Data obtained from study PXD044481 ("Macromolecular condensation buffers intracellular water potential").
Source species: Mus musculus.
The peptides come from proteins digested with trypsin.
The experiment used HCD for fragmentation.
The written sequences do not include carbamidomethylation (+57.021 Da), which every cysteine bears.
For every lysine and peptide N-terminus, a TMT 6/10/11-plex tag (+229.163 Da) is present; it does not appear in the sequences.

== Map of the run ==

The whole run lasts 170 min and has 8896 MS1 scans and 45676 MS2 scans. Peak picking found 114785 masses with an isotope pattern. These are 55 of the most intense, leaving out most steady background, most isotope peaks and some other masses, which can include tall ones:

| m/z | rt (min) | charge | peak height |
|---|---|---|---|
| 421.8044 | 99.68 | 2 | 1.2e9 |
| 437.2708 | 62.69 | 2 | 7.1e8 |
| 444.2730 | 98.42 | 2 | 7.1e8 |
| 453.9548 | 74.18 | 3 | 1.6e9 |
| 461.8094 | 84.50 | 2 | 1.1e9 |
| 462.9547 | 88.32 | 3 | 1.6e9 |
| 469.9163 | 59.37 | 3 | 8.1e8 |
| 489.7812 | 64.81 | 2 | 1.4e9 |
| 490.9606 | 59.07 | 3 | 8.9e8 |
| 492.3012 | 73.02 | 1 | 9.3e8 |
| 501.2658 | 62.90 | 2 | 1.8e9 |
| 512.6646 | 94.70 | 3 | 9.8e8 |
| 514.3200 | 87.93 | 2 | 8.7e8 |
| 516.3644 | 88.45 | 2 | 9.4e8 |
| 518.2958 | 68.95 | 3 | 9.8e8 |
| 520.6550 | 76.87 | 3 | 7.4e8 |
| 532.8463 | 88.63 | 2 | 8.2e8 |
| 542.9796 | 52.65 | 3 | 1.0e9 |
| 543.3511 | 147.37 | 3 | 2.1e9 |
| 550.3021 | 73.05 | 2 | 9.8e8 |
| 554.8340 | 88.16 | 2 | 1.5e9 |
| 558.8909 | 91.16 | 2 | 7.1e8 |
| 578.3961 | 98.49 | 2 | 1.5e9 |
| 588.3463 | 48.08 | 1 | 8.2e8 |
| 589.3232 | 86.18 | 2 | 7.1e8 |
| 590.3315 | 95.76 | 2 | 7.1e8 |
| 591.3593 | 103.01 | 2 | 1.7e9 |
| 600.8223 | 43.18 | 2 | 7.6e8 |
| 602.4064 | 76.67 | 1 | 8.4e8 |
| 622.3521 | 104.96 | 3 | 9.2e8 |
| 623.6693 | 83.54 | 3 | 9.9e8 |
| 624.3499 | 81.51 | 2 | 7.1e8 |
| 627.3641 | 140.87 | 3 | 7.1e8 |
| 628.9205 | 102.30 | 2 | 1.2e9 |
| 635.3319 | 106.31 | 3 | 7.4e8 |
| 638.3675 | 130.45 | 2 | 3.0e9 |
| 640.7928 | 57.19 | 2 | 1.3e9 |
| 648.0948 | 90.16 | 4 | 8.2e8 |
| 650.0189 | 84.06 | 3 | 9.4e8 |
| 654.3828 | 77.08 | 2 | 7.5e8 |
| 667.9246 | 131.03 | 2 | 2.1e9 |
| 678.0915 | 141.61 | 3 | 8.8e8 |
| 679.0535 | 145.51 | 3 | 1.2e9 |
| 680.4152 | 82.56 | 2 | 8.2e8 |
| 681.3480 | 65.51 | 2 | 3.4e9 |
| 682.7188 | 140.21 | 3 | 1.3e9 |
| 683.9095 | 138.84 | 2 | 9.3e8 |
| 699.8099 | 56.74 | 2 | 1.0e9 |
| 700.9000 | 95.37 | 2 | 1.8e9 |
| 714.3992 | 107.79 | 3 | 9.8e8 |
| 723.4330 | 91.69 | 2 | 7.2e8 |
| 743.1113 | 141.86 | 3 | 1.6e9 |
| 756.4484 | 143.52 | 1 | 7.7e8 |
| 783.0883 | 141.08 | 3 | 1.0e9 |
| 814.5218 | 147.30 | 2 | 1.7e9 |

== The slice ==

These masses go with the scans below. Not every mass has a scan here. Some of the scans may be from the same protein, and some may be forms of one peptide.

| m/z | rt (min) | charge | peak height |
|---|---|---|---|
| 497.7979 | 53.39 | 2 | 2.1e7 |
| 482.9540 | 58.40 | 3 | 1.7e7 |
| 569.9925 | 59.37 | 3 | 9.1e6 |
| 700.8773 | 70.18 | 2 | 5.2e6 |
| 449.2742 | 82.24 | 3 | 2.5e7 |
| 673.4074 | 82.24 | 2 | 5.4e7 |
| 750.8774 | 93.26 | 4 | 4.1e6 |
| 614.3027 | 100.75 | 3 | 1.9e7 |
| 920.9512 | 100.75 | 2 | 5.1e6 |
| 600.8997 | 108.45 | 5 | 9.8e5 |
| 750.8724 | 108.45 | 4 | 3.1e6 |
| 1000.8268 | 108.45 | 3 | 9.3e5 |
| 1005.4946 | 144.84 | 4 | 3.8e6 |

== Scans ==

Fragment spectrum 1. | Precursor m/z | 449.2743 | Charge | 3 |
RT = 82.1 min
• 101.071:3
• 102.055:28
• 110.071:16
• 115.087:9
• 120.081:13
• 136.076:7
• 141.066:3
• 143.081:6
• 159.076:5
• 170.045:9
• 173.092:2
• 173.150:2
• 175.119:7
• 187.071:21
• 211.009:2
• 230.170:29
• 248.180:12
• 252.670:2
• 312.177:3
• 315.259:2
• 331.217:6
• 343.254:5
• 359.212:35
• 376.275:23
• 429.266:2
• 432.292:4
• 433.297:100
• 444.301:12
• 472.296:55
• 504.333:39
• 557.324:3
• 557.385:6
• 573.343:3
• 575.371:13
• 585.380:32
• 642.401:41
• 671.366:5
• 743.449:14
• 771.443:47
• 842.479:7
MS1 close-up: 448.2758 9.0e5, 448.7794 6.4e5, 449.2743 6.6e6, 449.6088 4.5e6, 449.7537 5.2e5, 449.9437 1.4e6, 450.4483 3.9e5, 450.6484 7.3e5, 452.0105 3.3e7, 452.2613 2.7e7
Peptide: ELIGEAAGK (confidence 0.99)
Source protein: Argininosuccinate lyase (Asl, Q91YI0)
Peak identities:
• 101.071:3 = ?
• 102.055:28 = E immonium
• 110.071:16 = ?
• 115.087:9 = internal AA-CO
• 120.081:13 = ?
• 136.076:7 = ?
• 141.066:3 = ?
• 143.081:6 = internal AA
• 159.076:5 = internal GE-CO
• 170.045:9 = ?
• 173.092:2 = ?
• 173.150:2 = ?
• 175.119:7 = ?
• 187.071:21 = internal GE
• 211.009:2 = ?
• 230.170:29 = intact tag
• 248.180:12 = ?
• 252.670:2 = y(3)++
• 312.177:3 = ?
• 315.259:2 = ?
• 331.217:6 = a(1)
• 343.254:5 = ?
• 359.212:35 = b(1)
• 376.275:23 = y(1)
• 429.266:2 = ?
• 432.292:4 = ?
• 433.297:100 = y(2)
• 444.301:12 = a(2)
• 472.296:55 = b(2)
• 504.333:39 = y(3)
• 557.324:3 = ?
• 557.385:6 = a(3)
• 573.343:3 = ?
• 575.371:13 = y(4)
• 585.380:32 = b(3)
• 642.401:41 = b(4)
• 671.366:5 = ?
• 743.449:14 = a(5)
• 771.443:47 = b(5)
• 842.479:7 = b(6)

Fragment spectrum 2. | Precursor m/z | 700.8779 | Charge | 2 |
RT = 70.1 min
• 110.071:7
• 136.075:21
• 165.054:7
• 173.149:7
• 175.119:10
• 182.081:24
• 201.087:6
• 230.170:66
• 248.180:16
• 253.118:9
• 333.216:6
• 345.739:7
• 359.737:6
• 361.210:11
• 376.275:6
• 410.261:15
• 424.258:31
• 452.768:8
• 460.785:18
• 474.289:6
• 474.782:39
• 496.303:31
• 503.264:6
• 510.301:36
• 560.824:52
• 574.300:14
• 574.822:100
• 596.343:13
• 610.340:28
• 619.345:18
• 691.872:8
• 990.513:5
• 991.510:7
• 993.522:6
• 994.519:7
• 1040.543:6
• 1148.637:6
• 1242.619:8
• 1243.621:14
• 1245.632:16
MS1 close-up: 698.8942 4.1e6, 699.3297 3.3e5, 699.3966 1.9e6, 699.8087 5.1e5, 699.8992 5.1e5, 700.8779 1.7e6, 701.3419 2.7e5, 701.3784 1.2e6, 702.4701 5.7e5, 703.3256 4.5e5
Peptide: unknown

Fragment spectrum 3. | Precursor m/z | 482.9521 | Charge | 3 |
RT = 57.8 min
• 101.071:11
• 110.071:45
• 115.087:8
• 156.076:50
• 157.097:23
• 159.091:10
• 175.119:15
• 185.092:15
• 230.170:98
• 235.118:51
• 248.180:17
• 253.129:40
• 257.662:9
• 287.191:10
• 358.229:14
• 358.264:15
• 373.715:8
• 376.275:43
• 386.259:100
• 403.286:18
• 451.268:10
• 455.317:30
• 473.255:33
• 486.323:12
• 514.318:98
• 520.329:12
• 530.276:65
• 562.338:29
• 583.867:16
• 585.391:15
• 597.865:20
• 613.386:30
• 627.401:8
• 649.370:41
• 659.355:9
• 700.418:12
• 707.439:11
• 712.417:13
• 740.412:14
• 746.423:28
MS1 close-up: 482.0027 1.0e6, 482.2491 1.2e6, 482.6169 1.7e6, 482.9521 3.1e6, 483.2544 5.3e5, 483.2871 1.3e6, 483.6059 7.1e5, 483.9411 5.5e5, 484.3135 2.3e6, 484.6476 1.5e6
Peptide: QDGPLPKPH (confidence 0.99)
Source protein: Vesicle-associated membrane protein-associated protein A (Vapa, Q9WV55)
Peak identities:
• 101.071:11 = Q immonium
• 110.071:45 = H immonium
• 115.087:8 = ?
• 156.076:50 = y(1)
• 157.097:23 = ?
• 159.091:10 = ?
• 175.119:15 = ?
• 185.092:15 = ?
• 230.170:98 = intact tag
• 235.118:51 = y(2)-H2O
• 248.180:17 = ?
• 253.129:40 = y(2)
• 257.662:9 = ?
• 287.191:10 = ?
• 358.229:14 = b(1)
• 358.264:15 = ?
• 373.715:8 = ?
• 376.275:43 = ?
• 386.259:100 = ?
• 403.286:18 = ?
• 451.268:10 = ?
• 455.317:30 = ?
• 473.255:33 = b(2)
• 486.323:12 = ?
• 514.318:98 = ?
• 520.329:12 = ?
• 530.276:65 = b(3)
• 562.338:29 = ?
• 583.867:16 = ?
• 585.391:15 = ?
• 597.865:20 = b(7)++
• 613.386:30 = ?
• 627.401:8 = ?
• 649.370:41 = ?
• 659.355:9 = ?
• 700.418:12 = ?
• 707.439:11 = y(4)
• 712.417:13 = a(5)
• 740.412:14 = b(5)
• 746.423:28 = ?

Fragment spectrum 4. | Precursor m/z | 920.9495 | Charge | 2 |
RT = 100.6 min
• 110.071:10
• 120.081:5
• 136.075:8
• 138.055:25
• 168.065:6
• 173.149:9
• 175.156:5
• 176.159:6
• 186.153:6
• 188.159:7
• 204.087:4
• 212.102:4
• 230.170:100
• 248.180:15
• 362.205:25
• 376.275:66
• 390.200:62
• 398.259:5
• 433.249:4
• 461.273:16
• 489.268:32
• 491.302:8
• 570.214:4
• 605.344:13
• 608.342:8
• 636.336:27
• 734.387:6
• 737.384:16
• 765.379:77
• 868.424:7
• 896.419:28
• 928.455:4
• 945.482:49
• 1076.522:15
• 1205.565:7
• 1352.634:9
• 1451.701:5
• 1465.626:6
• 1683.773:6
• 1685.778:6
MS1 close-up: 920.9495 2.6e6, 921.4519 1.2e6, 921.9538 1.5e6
Peptide: CVFEMPNENDK (confidence 0.99)
Source protein: Vesicle-associated membrane protein-associated protein A (Vapa, Q9WV55)
Peak identities:
• 110.071:10 = ?
• 120.081:5 = F immonium
• 136.075:8 = ?
• 138.055:25 = ?
• 168.065:6 = ?
• 173.149:9 = ?
• 175.156:5 = ?
• 176.159:6 = ?
• 186.153:6 = ?
• 188.159:7 = ?
• 204.087:4 = ?
• 212.102:4 = internal PN
• 230.170:100 = intact tag
• 248.180:15 = ?
• 362.205:25 = a(1)
• 376.275:66 = y(1)
• 390.200:62 = b(1)
• 398.259:5 = ?
• 433.249:4 = ?
• 461.273:16 = a(2)
• 489.268:32 = b(2)
• 491.302:8 = y(2)
• 570.214:4 = internal PNEND
• 605.344:13 = y(3)
• 608.342:8 = a(3)
• 636.336:27 = b(3)
• 734.387:6 = y(4)
• 737.384:16 = a(4)
• 765.379:77 = b(4)
• 868.424:7 = a(5)
• 896.419:28 = b(5)
• 928.455:4 = y(6)-NH3
• 945.482:49 = y(6)
• 1076.522:15 = y(7)
• 1205.565:7 = y(8)
• 1352.634:9 = y(9)
• 1451.701:5 = y(10)
• 1465.626:6 = b(10)
• 1683.773:6 = ?
• 1685.778:6 = ?

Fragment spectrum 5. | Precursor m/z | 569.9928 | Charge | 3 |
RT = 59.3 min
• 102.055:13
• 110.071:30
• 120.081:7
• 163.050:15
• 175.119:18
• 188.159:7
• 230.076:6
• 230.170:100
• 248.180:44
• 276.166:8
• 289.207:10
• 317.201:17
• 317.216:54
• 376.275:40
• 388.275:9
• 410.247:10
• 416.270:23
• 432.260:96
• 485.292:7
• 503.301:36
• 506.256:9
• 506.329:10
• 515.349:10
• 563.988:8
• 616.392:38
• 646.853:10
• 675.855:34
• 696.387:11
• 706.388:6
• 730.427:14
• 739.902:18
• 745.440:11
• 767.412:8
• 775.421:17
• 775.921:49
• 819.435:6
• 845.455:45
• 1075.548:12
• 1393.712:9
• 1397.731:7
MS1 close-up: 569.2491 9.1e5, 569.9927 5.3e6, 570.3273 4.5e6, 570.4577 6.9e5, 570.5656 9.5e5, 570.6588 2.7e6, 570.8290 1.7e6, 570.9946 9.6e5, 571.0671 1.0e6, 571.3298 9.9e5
Peptide: SVSLNDTETRK (confidence 0.99)
Source protein: Vesicle-associated membrane protein-associated protein A (Vapa, Q9WV55)
Peak identities:
• 102.055:13 = E immonium
• 110.071:30 = ?
• 120.081:7 = ?
• 163.050:15 = ?
• 175.119:18 = ?
• 188.159:7 = ?
• 230.076:6 = internal ND
• 230.170:100 = intact tag
• 248.180:44 = ?
• 276.166:8 = ?
• 289.207:10 = a(1)
• 317.201:17 = b(1)
• 317.216:54 = y(3)++
• 376.275:40 = y(1)
• 388.275:9 = a(2)
• 410.247:10 = ?
• 416.270:23 = b(2)
• 432.260:96 = y(5)++
• 485.292:7 = b(3)-H2O
• 503.301:36 = b(3)
• 506.256:9 = ?
• 506.329:10 = ?
• 515.349:10 = y(2)-NH3
• 563.988:8 = p-H2O+++
• 616.392:38 = ?
• 646.853:10 = y(9)++
• 675.855:34 = ?
• 696.387:11 = y(10)++
• 706.388:6 = ?
• 730.427:14 = b(5)
• 739.902:18 = ?
• 745.440:11 = y(4)-NH3
• 767.412:8 = ?
• 775.421:17 = ?
• 775.921:49 = ?
• 819.435:6 = ?
• 845.455:45 = b(6)
• 1075.548:12 = b(8)
• 1393.712:9 = ?
• 1397.731:7 = ?

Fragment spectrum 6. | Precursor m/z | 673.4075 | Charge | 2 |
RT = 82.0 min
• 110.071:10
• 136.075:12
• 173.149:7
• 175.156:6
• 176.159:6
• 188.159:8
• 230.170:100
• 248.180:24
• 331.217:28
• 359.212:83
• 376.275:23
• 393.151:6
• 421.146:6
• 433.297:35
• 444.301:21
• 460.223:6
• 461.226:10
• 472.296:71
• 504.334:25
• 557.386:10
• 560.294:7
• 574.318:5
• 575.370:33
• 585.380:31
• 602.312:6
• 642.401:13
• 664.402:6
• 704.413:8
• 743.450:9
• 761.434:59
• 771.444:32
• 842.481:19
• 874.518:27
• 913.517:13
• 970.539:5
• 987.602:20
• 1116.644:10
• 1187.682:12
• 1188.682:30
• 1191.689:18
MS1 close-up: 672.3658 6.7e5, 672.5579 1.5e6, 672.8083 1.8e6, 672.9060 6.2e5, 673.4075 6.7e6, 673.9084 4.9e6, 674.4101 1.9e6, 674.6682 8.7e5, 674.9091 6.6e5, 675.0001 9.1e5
The same neutral mass as scan 1, in a different charge state and at about the same time. The peaks in common include scan 1's b(3), b(4), b(5), b(6), y(1), y(2), y(3) and y(4).
Peptide: ELIGEAAGK (confidence 0.99)
Source protein: Argininosuccinate lyase (Asl, Q91YI0)
Peak identities:
• 110.071:10 = ?
• 136.075:12 = ?
• 173.149:7 = ?
• 175.156:6 = ?
• 176.159:6 = ?
• 188.159:8 = ?
• 230.170:100 = intact tag
• 248.180:24 = ?
• 331.217:28 = a(1)
• 359.212:83 = b(1)
• 376.275:23 = y(1)
• 393.151:6 = ?
• 421.146:6 = ?
• 433.297:35 = y(2)
• 444.301:21 = a(2)
• 460.223:6 = ?
• 461.226:10 = ?
• 472.296:71 = b(2)
• 504.334:25 = y(3)
• 557.386:10 = a(3)
• 560.294:7 = ?
• 574.318:5 = ?
• 575.370:33 = y(4)
• 585.380:31 = b(3)
• 602.312:6 = ?
• 642.401:13 = b(4)
• 664.402:6 = p-H2O++
• 704.413:8 = y(5)
• 743.450:9 = a(5)
• 761.434:59 = y(6)
• 771.444:32 = b(5)
• 842.481:19 = b(6)
• 874.518:27 = y(7)
• 913.517:13 = b(7)
• 970.539:5 = b(8)
• 987.602:20 = y(8)
• 1116.644:10 = ?
• 1187.682:12 = ?
• 1188.682:30 = ?
• 1191.689:18 = ?

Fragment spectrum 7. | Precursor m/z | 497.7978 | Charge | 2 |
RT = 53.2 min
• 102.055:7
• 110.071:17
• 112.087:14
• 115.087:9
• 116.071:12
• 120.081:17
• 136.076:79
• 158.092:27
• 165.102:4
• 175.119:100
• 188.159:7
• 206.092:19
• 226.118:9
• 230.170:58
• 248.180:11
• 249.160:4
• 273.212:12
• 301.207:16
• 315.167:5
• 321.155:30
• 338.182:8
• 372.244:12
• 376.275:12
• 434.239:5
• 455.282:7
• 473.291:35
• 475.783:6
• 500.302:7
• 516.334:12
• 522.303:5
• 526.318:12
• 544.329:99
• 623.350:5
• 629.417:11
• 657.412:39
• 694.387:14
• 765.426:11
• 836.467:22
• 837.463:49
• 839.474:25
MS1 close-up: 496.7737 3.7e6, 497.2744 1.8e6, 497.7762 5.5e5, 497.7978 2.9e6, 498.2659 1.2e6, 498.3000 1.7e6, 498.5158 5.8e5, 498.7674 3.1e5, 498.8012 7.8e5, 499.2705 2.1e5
Peptide: AATAIYR (confidence 0.99)
Source protein: Isoform 1 of RNA-binding protein Raly (Raly, Q64012-2) (or a close relative)
Peak identities:
• 102.055:7 = ?
• 110.071:17 = ?
• 112.087:14 = R-NH3 immonium
• 115.087:9 = ?
• 116.071:12 = ?
• 120.081:17 = ?
• 136.076:79 = Y immonium
• 158.092:27 = y(1)-NH3
• 165.102:4 = ?
• 175.119:100 = y(1)
• 188.159:7 = ?
• 206.092:19 = ?
• 226.118:9 = ?
• 230.170:58 = intact tag
• 248.180:11 = ?
• 249.160:4 = ?
• 273.212:12 = a(1)
• 301.207:16 = b(1)
• 315.167:5 = ?
• 321.155:30 = y(2)-NH3
• 338.182:8 = y(2)
• 372.244:12 = b(2)
• 376.275:12 = ?
• 434.239:5 = y(3)-NH3
• 455.282:7 = b(3)-H2O
• 473.291:35 = b(3)
• 475.783:6 = ?
• 500.302:7 = ?
• 516.334:12 = a(4)
• 522.303:5 = y(4)
• 526.318:12 = b(4)-H2O
• 544.329:99 = b(4)
• 623.350:5 = y(5)
• 629.417:11 = a(5)
• 657.412:39 = b(5)
• 694.387:14 = y(6)
• 765.426:11 = ?
• 836.467:22 = ?
• 837.463:49 = ?
• 839.474:25 = ?

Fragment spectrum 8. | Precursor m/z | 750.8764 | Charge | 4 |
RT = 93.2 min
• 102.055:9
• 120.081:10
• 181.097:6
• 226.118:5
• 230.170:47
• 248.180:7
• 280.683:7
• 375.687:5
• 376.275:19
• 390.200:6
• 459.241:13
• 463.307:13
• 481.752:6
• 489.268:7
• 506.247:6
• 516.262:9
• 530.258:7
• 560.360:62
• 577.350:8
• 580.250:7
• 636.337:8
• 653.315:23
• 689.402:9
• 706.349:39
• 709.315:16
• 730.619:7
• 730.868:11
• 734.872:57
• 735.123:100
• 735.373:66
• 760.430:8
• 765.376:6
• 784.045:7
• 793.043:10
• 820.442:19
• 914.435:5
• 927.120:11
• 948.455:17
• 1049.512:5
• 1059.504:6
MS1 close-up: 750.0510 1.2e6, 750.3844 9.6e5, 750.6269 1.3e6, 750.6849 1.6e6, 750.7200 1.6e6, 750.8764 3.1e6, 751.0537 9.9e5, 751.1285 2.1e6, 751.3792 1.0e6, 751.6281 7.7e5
Compared with scan 4, this peptide measures about 1159.59 Da heavier. Recurring here: scan 4's b(1), b(2), b(3), b(4) and y(1).
Peptide: CVFEM[Oxidation]PNENDKLNDMEPSK (confidence 0.99)
Source protein: Vesicle-associated membrane protein-associated protein A (Vapa, Q9WV55)
Peak identities:
• 102.055:9 = E immonium
• 120.081:10 = F immonium
• 181.097:6 = ?
• 226.118:5 = ?
• 230.170:47 = intact tag
• 248.180:7 = ?
• 280.683:7 = y(3)++
• 375.687:5 = ?
• 376.275:19 = y(1)
• 390.200:6 = b(1)
• 459.241:13 = ?
• 463.307:13 = y(2)
• 481.752:6 = ?
• 489.268:7 = b(2)
• 506.247:6 = ?
• 516.262:9 = ?
• 530.258:7 = ?
• 560.360:62 = y(3)
• 577.350:8 = ?
• 580.250:7 = ?
• 636.337:8 = b(3)
• 653.315:23 = ?
• 689.402:9 = y(4)
• 706.349:39 = ?
• 709.315:16 = ?
• 730.619:7 = ?
• 730.868:11 = ?
• 734.872:57 = p-CH4SO++++
• 735.123:100 = p-CH4SO++++ iso1
• 735.373:66 = p-CH4SO++++ iso2
• 760.430:8 = y(9)++
• 765.376:6 = b(4)
• 784.045:7 = ?
• 793.043:10 = ?
• 820.442:19 = y(5)
• 914.435:5 = ?
• 927.120:11 = ?
• 948.455:17 = ?
• 1049.512:5 = y(7)
• 1059.504:6 = ?

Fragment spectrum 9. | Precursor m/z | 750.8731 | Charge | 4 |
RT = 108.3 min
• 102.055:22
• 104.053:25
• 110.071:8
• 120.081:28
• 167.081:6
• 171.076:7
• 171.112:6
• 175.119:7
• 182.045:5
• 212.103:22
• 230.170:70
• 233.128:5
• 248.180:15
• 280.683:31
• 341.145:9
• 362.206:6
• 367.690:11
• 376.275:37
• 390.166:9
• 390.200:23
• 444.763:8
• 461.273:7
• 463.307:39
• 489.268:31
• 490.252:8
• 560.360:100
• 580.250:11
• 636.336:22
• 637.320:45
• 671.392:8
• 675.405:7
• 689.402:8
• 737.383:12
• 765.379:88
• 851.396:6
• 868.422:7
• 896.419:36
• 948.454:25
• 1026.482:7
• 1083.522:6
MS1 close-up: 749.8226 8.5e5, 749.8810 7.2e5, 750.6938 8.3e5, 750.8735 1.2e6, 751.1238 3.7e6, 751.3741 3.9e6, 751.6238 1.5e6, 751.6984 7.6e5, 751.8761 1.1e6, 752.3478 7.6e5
Same precursor as scan 8, but 15 min later. A modification may sit on another residue here, which would move the fragments between the two sites. The peaks in common include that scan's b(2), b(3), b(4), y(1), y(2), y(3), y(3)++ and y(4).
Peptide: CVFEMPNENDKLNDM[Oxidation]EPSK (confidence 0.98)
Source protein: Vesicle-associated membrane protein-associated protein A (Vapa, Q9WV55)
Peak identities:
• 102.055:22 = E immonium
• 104.053:25 = M immonium
• 110.071:8 = ?
• 120.081:28 = F immonium
• 167.081:6 = ?
• 171.076:7 = ?
• 171.112:6 = ?
• 175.119:7 = ?
• 182.045:5 = ?
• 212.103:22 = internal PN
• 230.170:70 = intact tag
• 233.128:5 = ?
• 248.180:15 = ?
• 280.683:31 = y(3)++
• 341.145:9 = internal PNE
• 362.206:6 = a(1)
• 367.690:11 = ?
• 376.275:37 = y(1)
• 390.166:9 = ?
• 390.200:23 = b(1)
• 444.763:8 = ?
• 461.273:7 = a(2)
• 463.307:39 = y(2)
• 489.268:31 = b(2)
• 490.252:8 = ?
• 560.360:100 = y(3)
• 580.250:11 = ?
• 636.336:22 = b(3)
• 637.320:45 = ?
• 671.392:8 = y(4)-H2O
• 675.405:7 = ?
• 689.402:8 = y(4)
• 737.383:12 = a(4)
• 765.379:88 = b(4)
• 851.396:6 = ?
• 868.422:7 = a(5)
• 896.419:36 = b(5)
• 948.454:25 = ?
• 1026.482:7 = ?
• 1083.522:6 = ?

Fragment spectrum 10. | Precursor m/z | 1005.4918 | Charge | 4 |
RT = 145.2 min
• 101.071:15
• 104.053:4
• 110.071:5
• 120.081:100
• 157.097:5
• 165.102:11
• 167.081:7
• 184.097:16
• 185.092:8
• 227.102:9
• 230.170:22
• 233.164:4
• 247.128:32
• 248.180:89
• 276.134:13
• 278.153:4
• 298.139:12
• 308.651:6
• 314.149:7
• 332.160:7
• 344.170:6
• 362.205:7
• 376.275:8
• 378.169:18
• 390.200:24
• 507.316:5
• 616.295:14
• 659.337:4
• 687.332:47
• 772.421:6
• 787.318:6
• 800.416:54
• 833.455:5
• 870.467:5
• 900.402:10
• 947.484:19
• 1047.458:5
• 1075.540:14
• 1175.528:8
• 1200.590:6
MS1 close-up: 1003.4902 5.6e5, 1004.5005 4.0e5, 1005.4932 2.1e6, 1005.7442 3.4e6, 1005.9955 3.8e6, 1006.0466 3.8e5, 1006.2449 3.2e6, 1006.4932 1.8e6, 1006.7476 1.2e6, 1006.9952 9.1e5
Peptide: unknown

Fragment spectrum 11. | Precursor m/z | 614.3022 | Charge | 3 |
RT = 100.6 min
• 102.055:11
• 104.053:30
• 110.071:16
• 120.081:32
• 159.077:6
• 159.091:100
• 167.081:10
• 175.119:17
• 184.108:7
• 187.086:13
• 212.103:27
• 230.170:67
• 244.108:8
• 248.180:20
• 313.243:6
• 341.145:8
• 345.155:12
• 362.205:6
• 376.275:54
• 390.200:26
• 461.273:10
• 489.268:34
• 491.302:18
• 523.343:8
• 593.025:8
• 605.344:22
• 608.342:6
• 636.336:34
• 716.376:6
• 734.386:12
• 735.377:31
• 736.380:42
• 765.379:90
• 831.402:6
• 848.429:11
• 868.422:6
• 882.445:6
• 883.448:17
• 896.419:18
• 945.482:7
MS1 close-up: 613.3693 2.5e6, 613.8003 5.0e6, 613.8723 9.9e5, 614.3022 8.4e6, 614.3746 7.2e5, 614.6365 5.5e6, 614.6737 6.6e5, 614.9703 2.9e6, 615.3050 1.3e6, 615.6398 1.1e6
Same neutral mass as scan 4, at another charge and at about the same time. Recurring here: that scan's b(3), b(4), b(5), y(1), y(2), y(3), y(4) and y(6).
Peptide: CVFEMPNENDK (confidence 0.99)
Source protein: Vesicle-associated membrane protein-associated protein A (Vapa, Q9WV55)
Peak identities:
• 102.055:11 = E immonium
• 104.053:30 = M immonium
• 110.071:16 = ?
• 120.081:32 = F immonium
• 159.077:6 = ?
• 159.091:100 = ?
• 167.081:10 = ?
• 175.119:17 = ?
• 184.108:7 = internal PN-CO
• 187.086:13 = ?
• 212.103:27 = internal PN
• 230.170:67 = intact tag
• 244.108:8 = ?
• 248.180:20 = ?
• 313.243:6 = ?
• 341.145:8 = internal PNE
• 345.155:12 = ?
• 362.205:6 = a(1)
• 376.275:54 = y(1)
• 390.200:26 = b(1)
• 461.273:10 = a(2)
• 489.268:34 = b(2)
• 491.302:18 = y(2)
• 523.343:8 = ?
• 593.025:8 = ?
• 605.344:22 = y(3)
• 608.342:6 = a(3)
• 636.336:34 = b(3)
• 716.376:6 = y(4)-H2O
• 734.386:12 = y(4)
• 735.377:31 = ?
• 736.380:42 = ?
• 765.379:90 = b(4)
• 831.402:6 = y(5)-NH3
• 848.429:11 = y(5)
• 868.422:6 = a(5)
• 882.445:6 = ?
• 883.448:17 = ?
• 896.419:18 = b(5)
• 945.482:7 = y(6)

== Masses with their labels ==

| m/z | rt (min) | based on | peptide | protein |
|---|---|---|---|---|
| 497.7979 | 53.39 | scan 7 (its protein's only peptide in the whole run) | AATAIYR | Raly (or a close relative) (rests on one peptide) |
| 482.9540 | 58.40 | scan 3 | QDGPLPKPH | Vapa |
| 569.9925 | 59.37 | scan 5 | SVSLNDTETRK | Vapa |
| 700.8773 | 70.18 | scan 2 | unassigned | - |
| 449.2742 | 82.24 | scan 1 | ELIGEAAGK | Asl |
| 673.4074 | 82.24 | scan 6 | ELIGEAAGK | Asl |
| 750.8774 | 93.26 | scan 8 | CVFEM[Oxidation]PNENDKLNDMEPSK | Vapa |
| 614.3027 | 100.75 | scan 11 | CVFEMPNENDK | Vapa |
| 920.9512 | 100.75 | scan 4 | CVFEMPNENDK | Vapa |
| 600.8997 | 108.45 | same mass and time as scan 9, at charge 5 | CVFEMPNENDKLNDM[Oxidation]EPSK | Vapa |
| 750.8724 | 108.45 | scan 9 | CVFEMPNENDKLNDM[Oxidation]EPSK | Vapa |
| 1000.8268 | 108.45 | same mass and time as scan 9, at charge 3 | CVFEMPNENDKLNDM[Oxidation]EPSK | Vapa |
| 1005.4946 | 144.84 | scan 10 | unassigned | - |

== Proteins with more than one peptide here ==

- Scans 3, 4, 5, 8, 9 and 11: 4 peptides of Vesicle-associated membrane protein-associated protein A (Vapa, Q9WV55). These scans cover residues 128-146 and 155-174 of its 249 residues.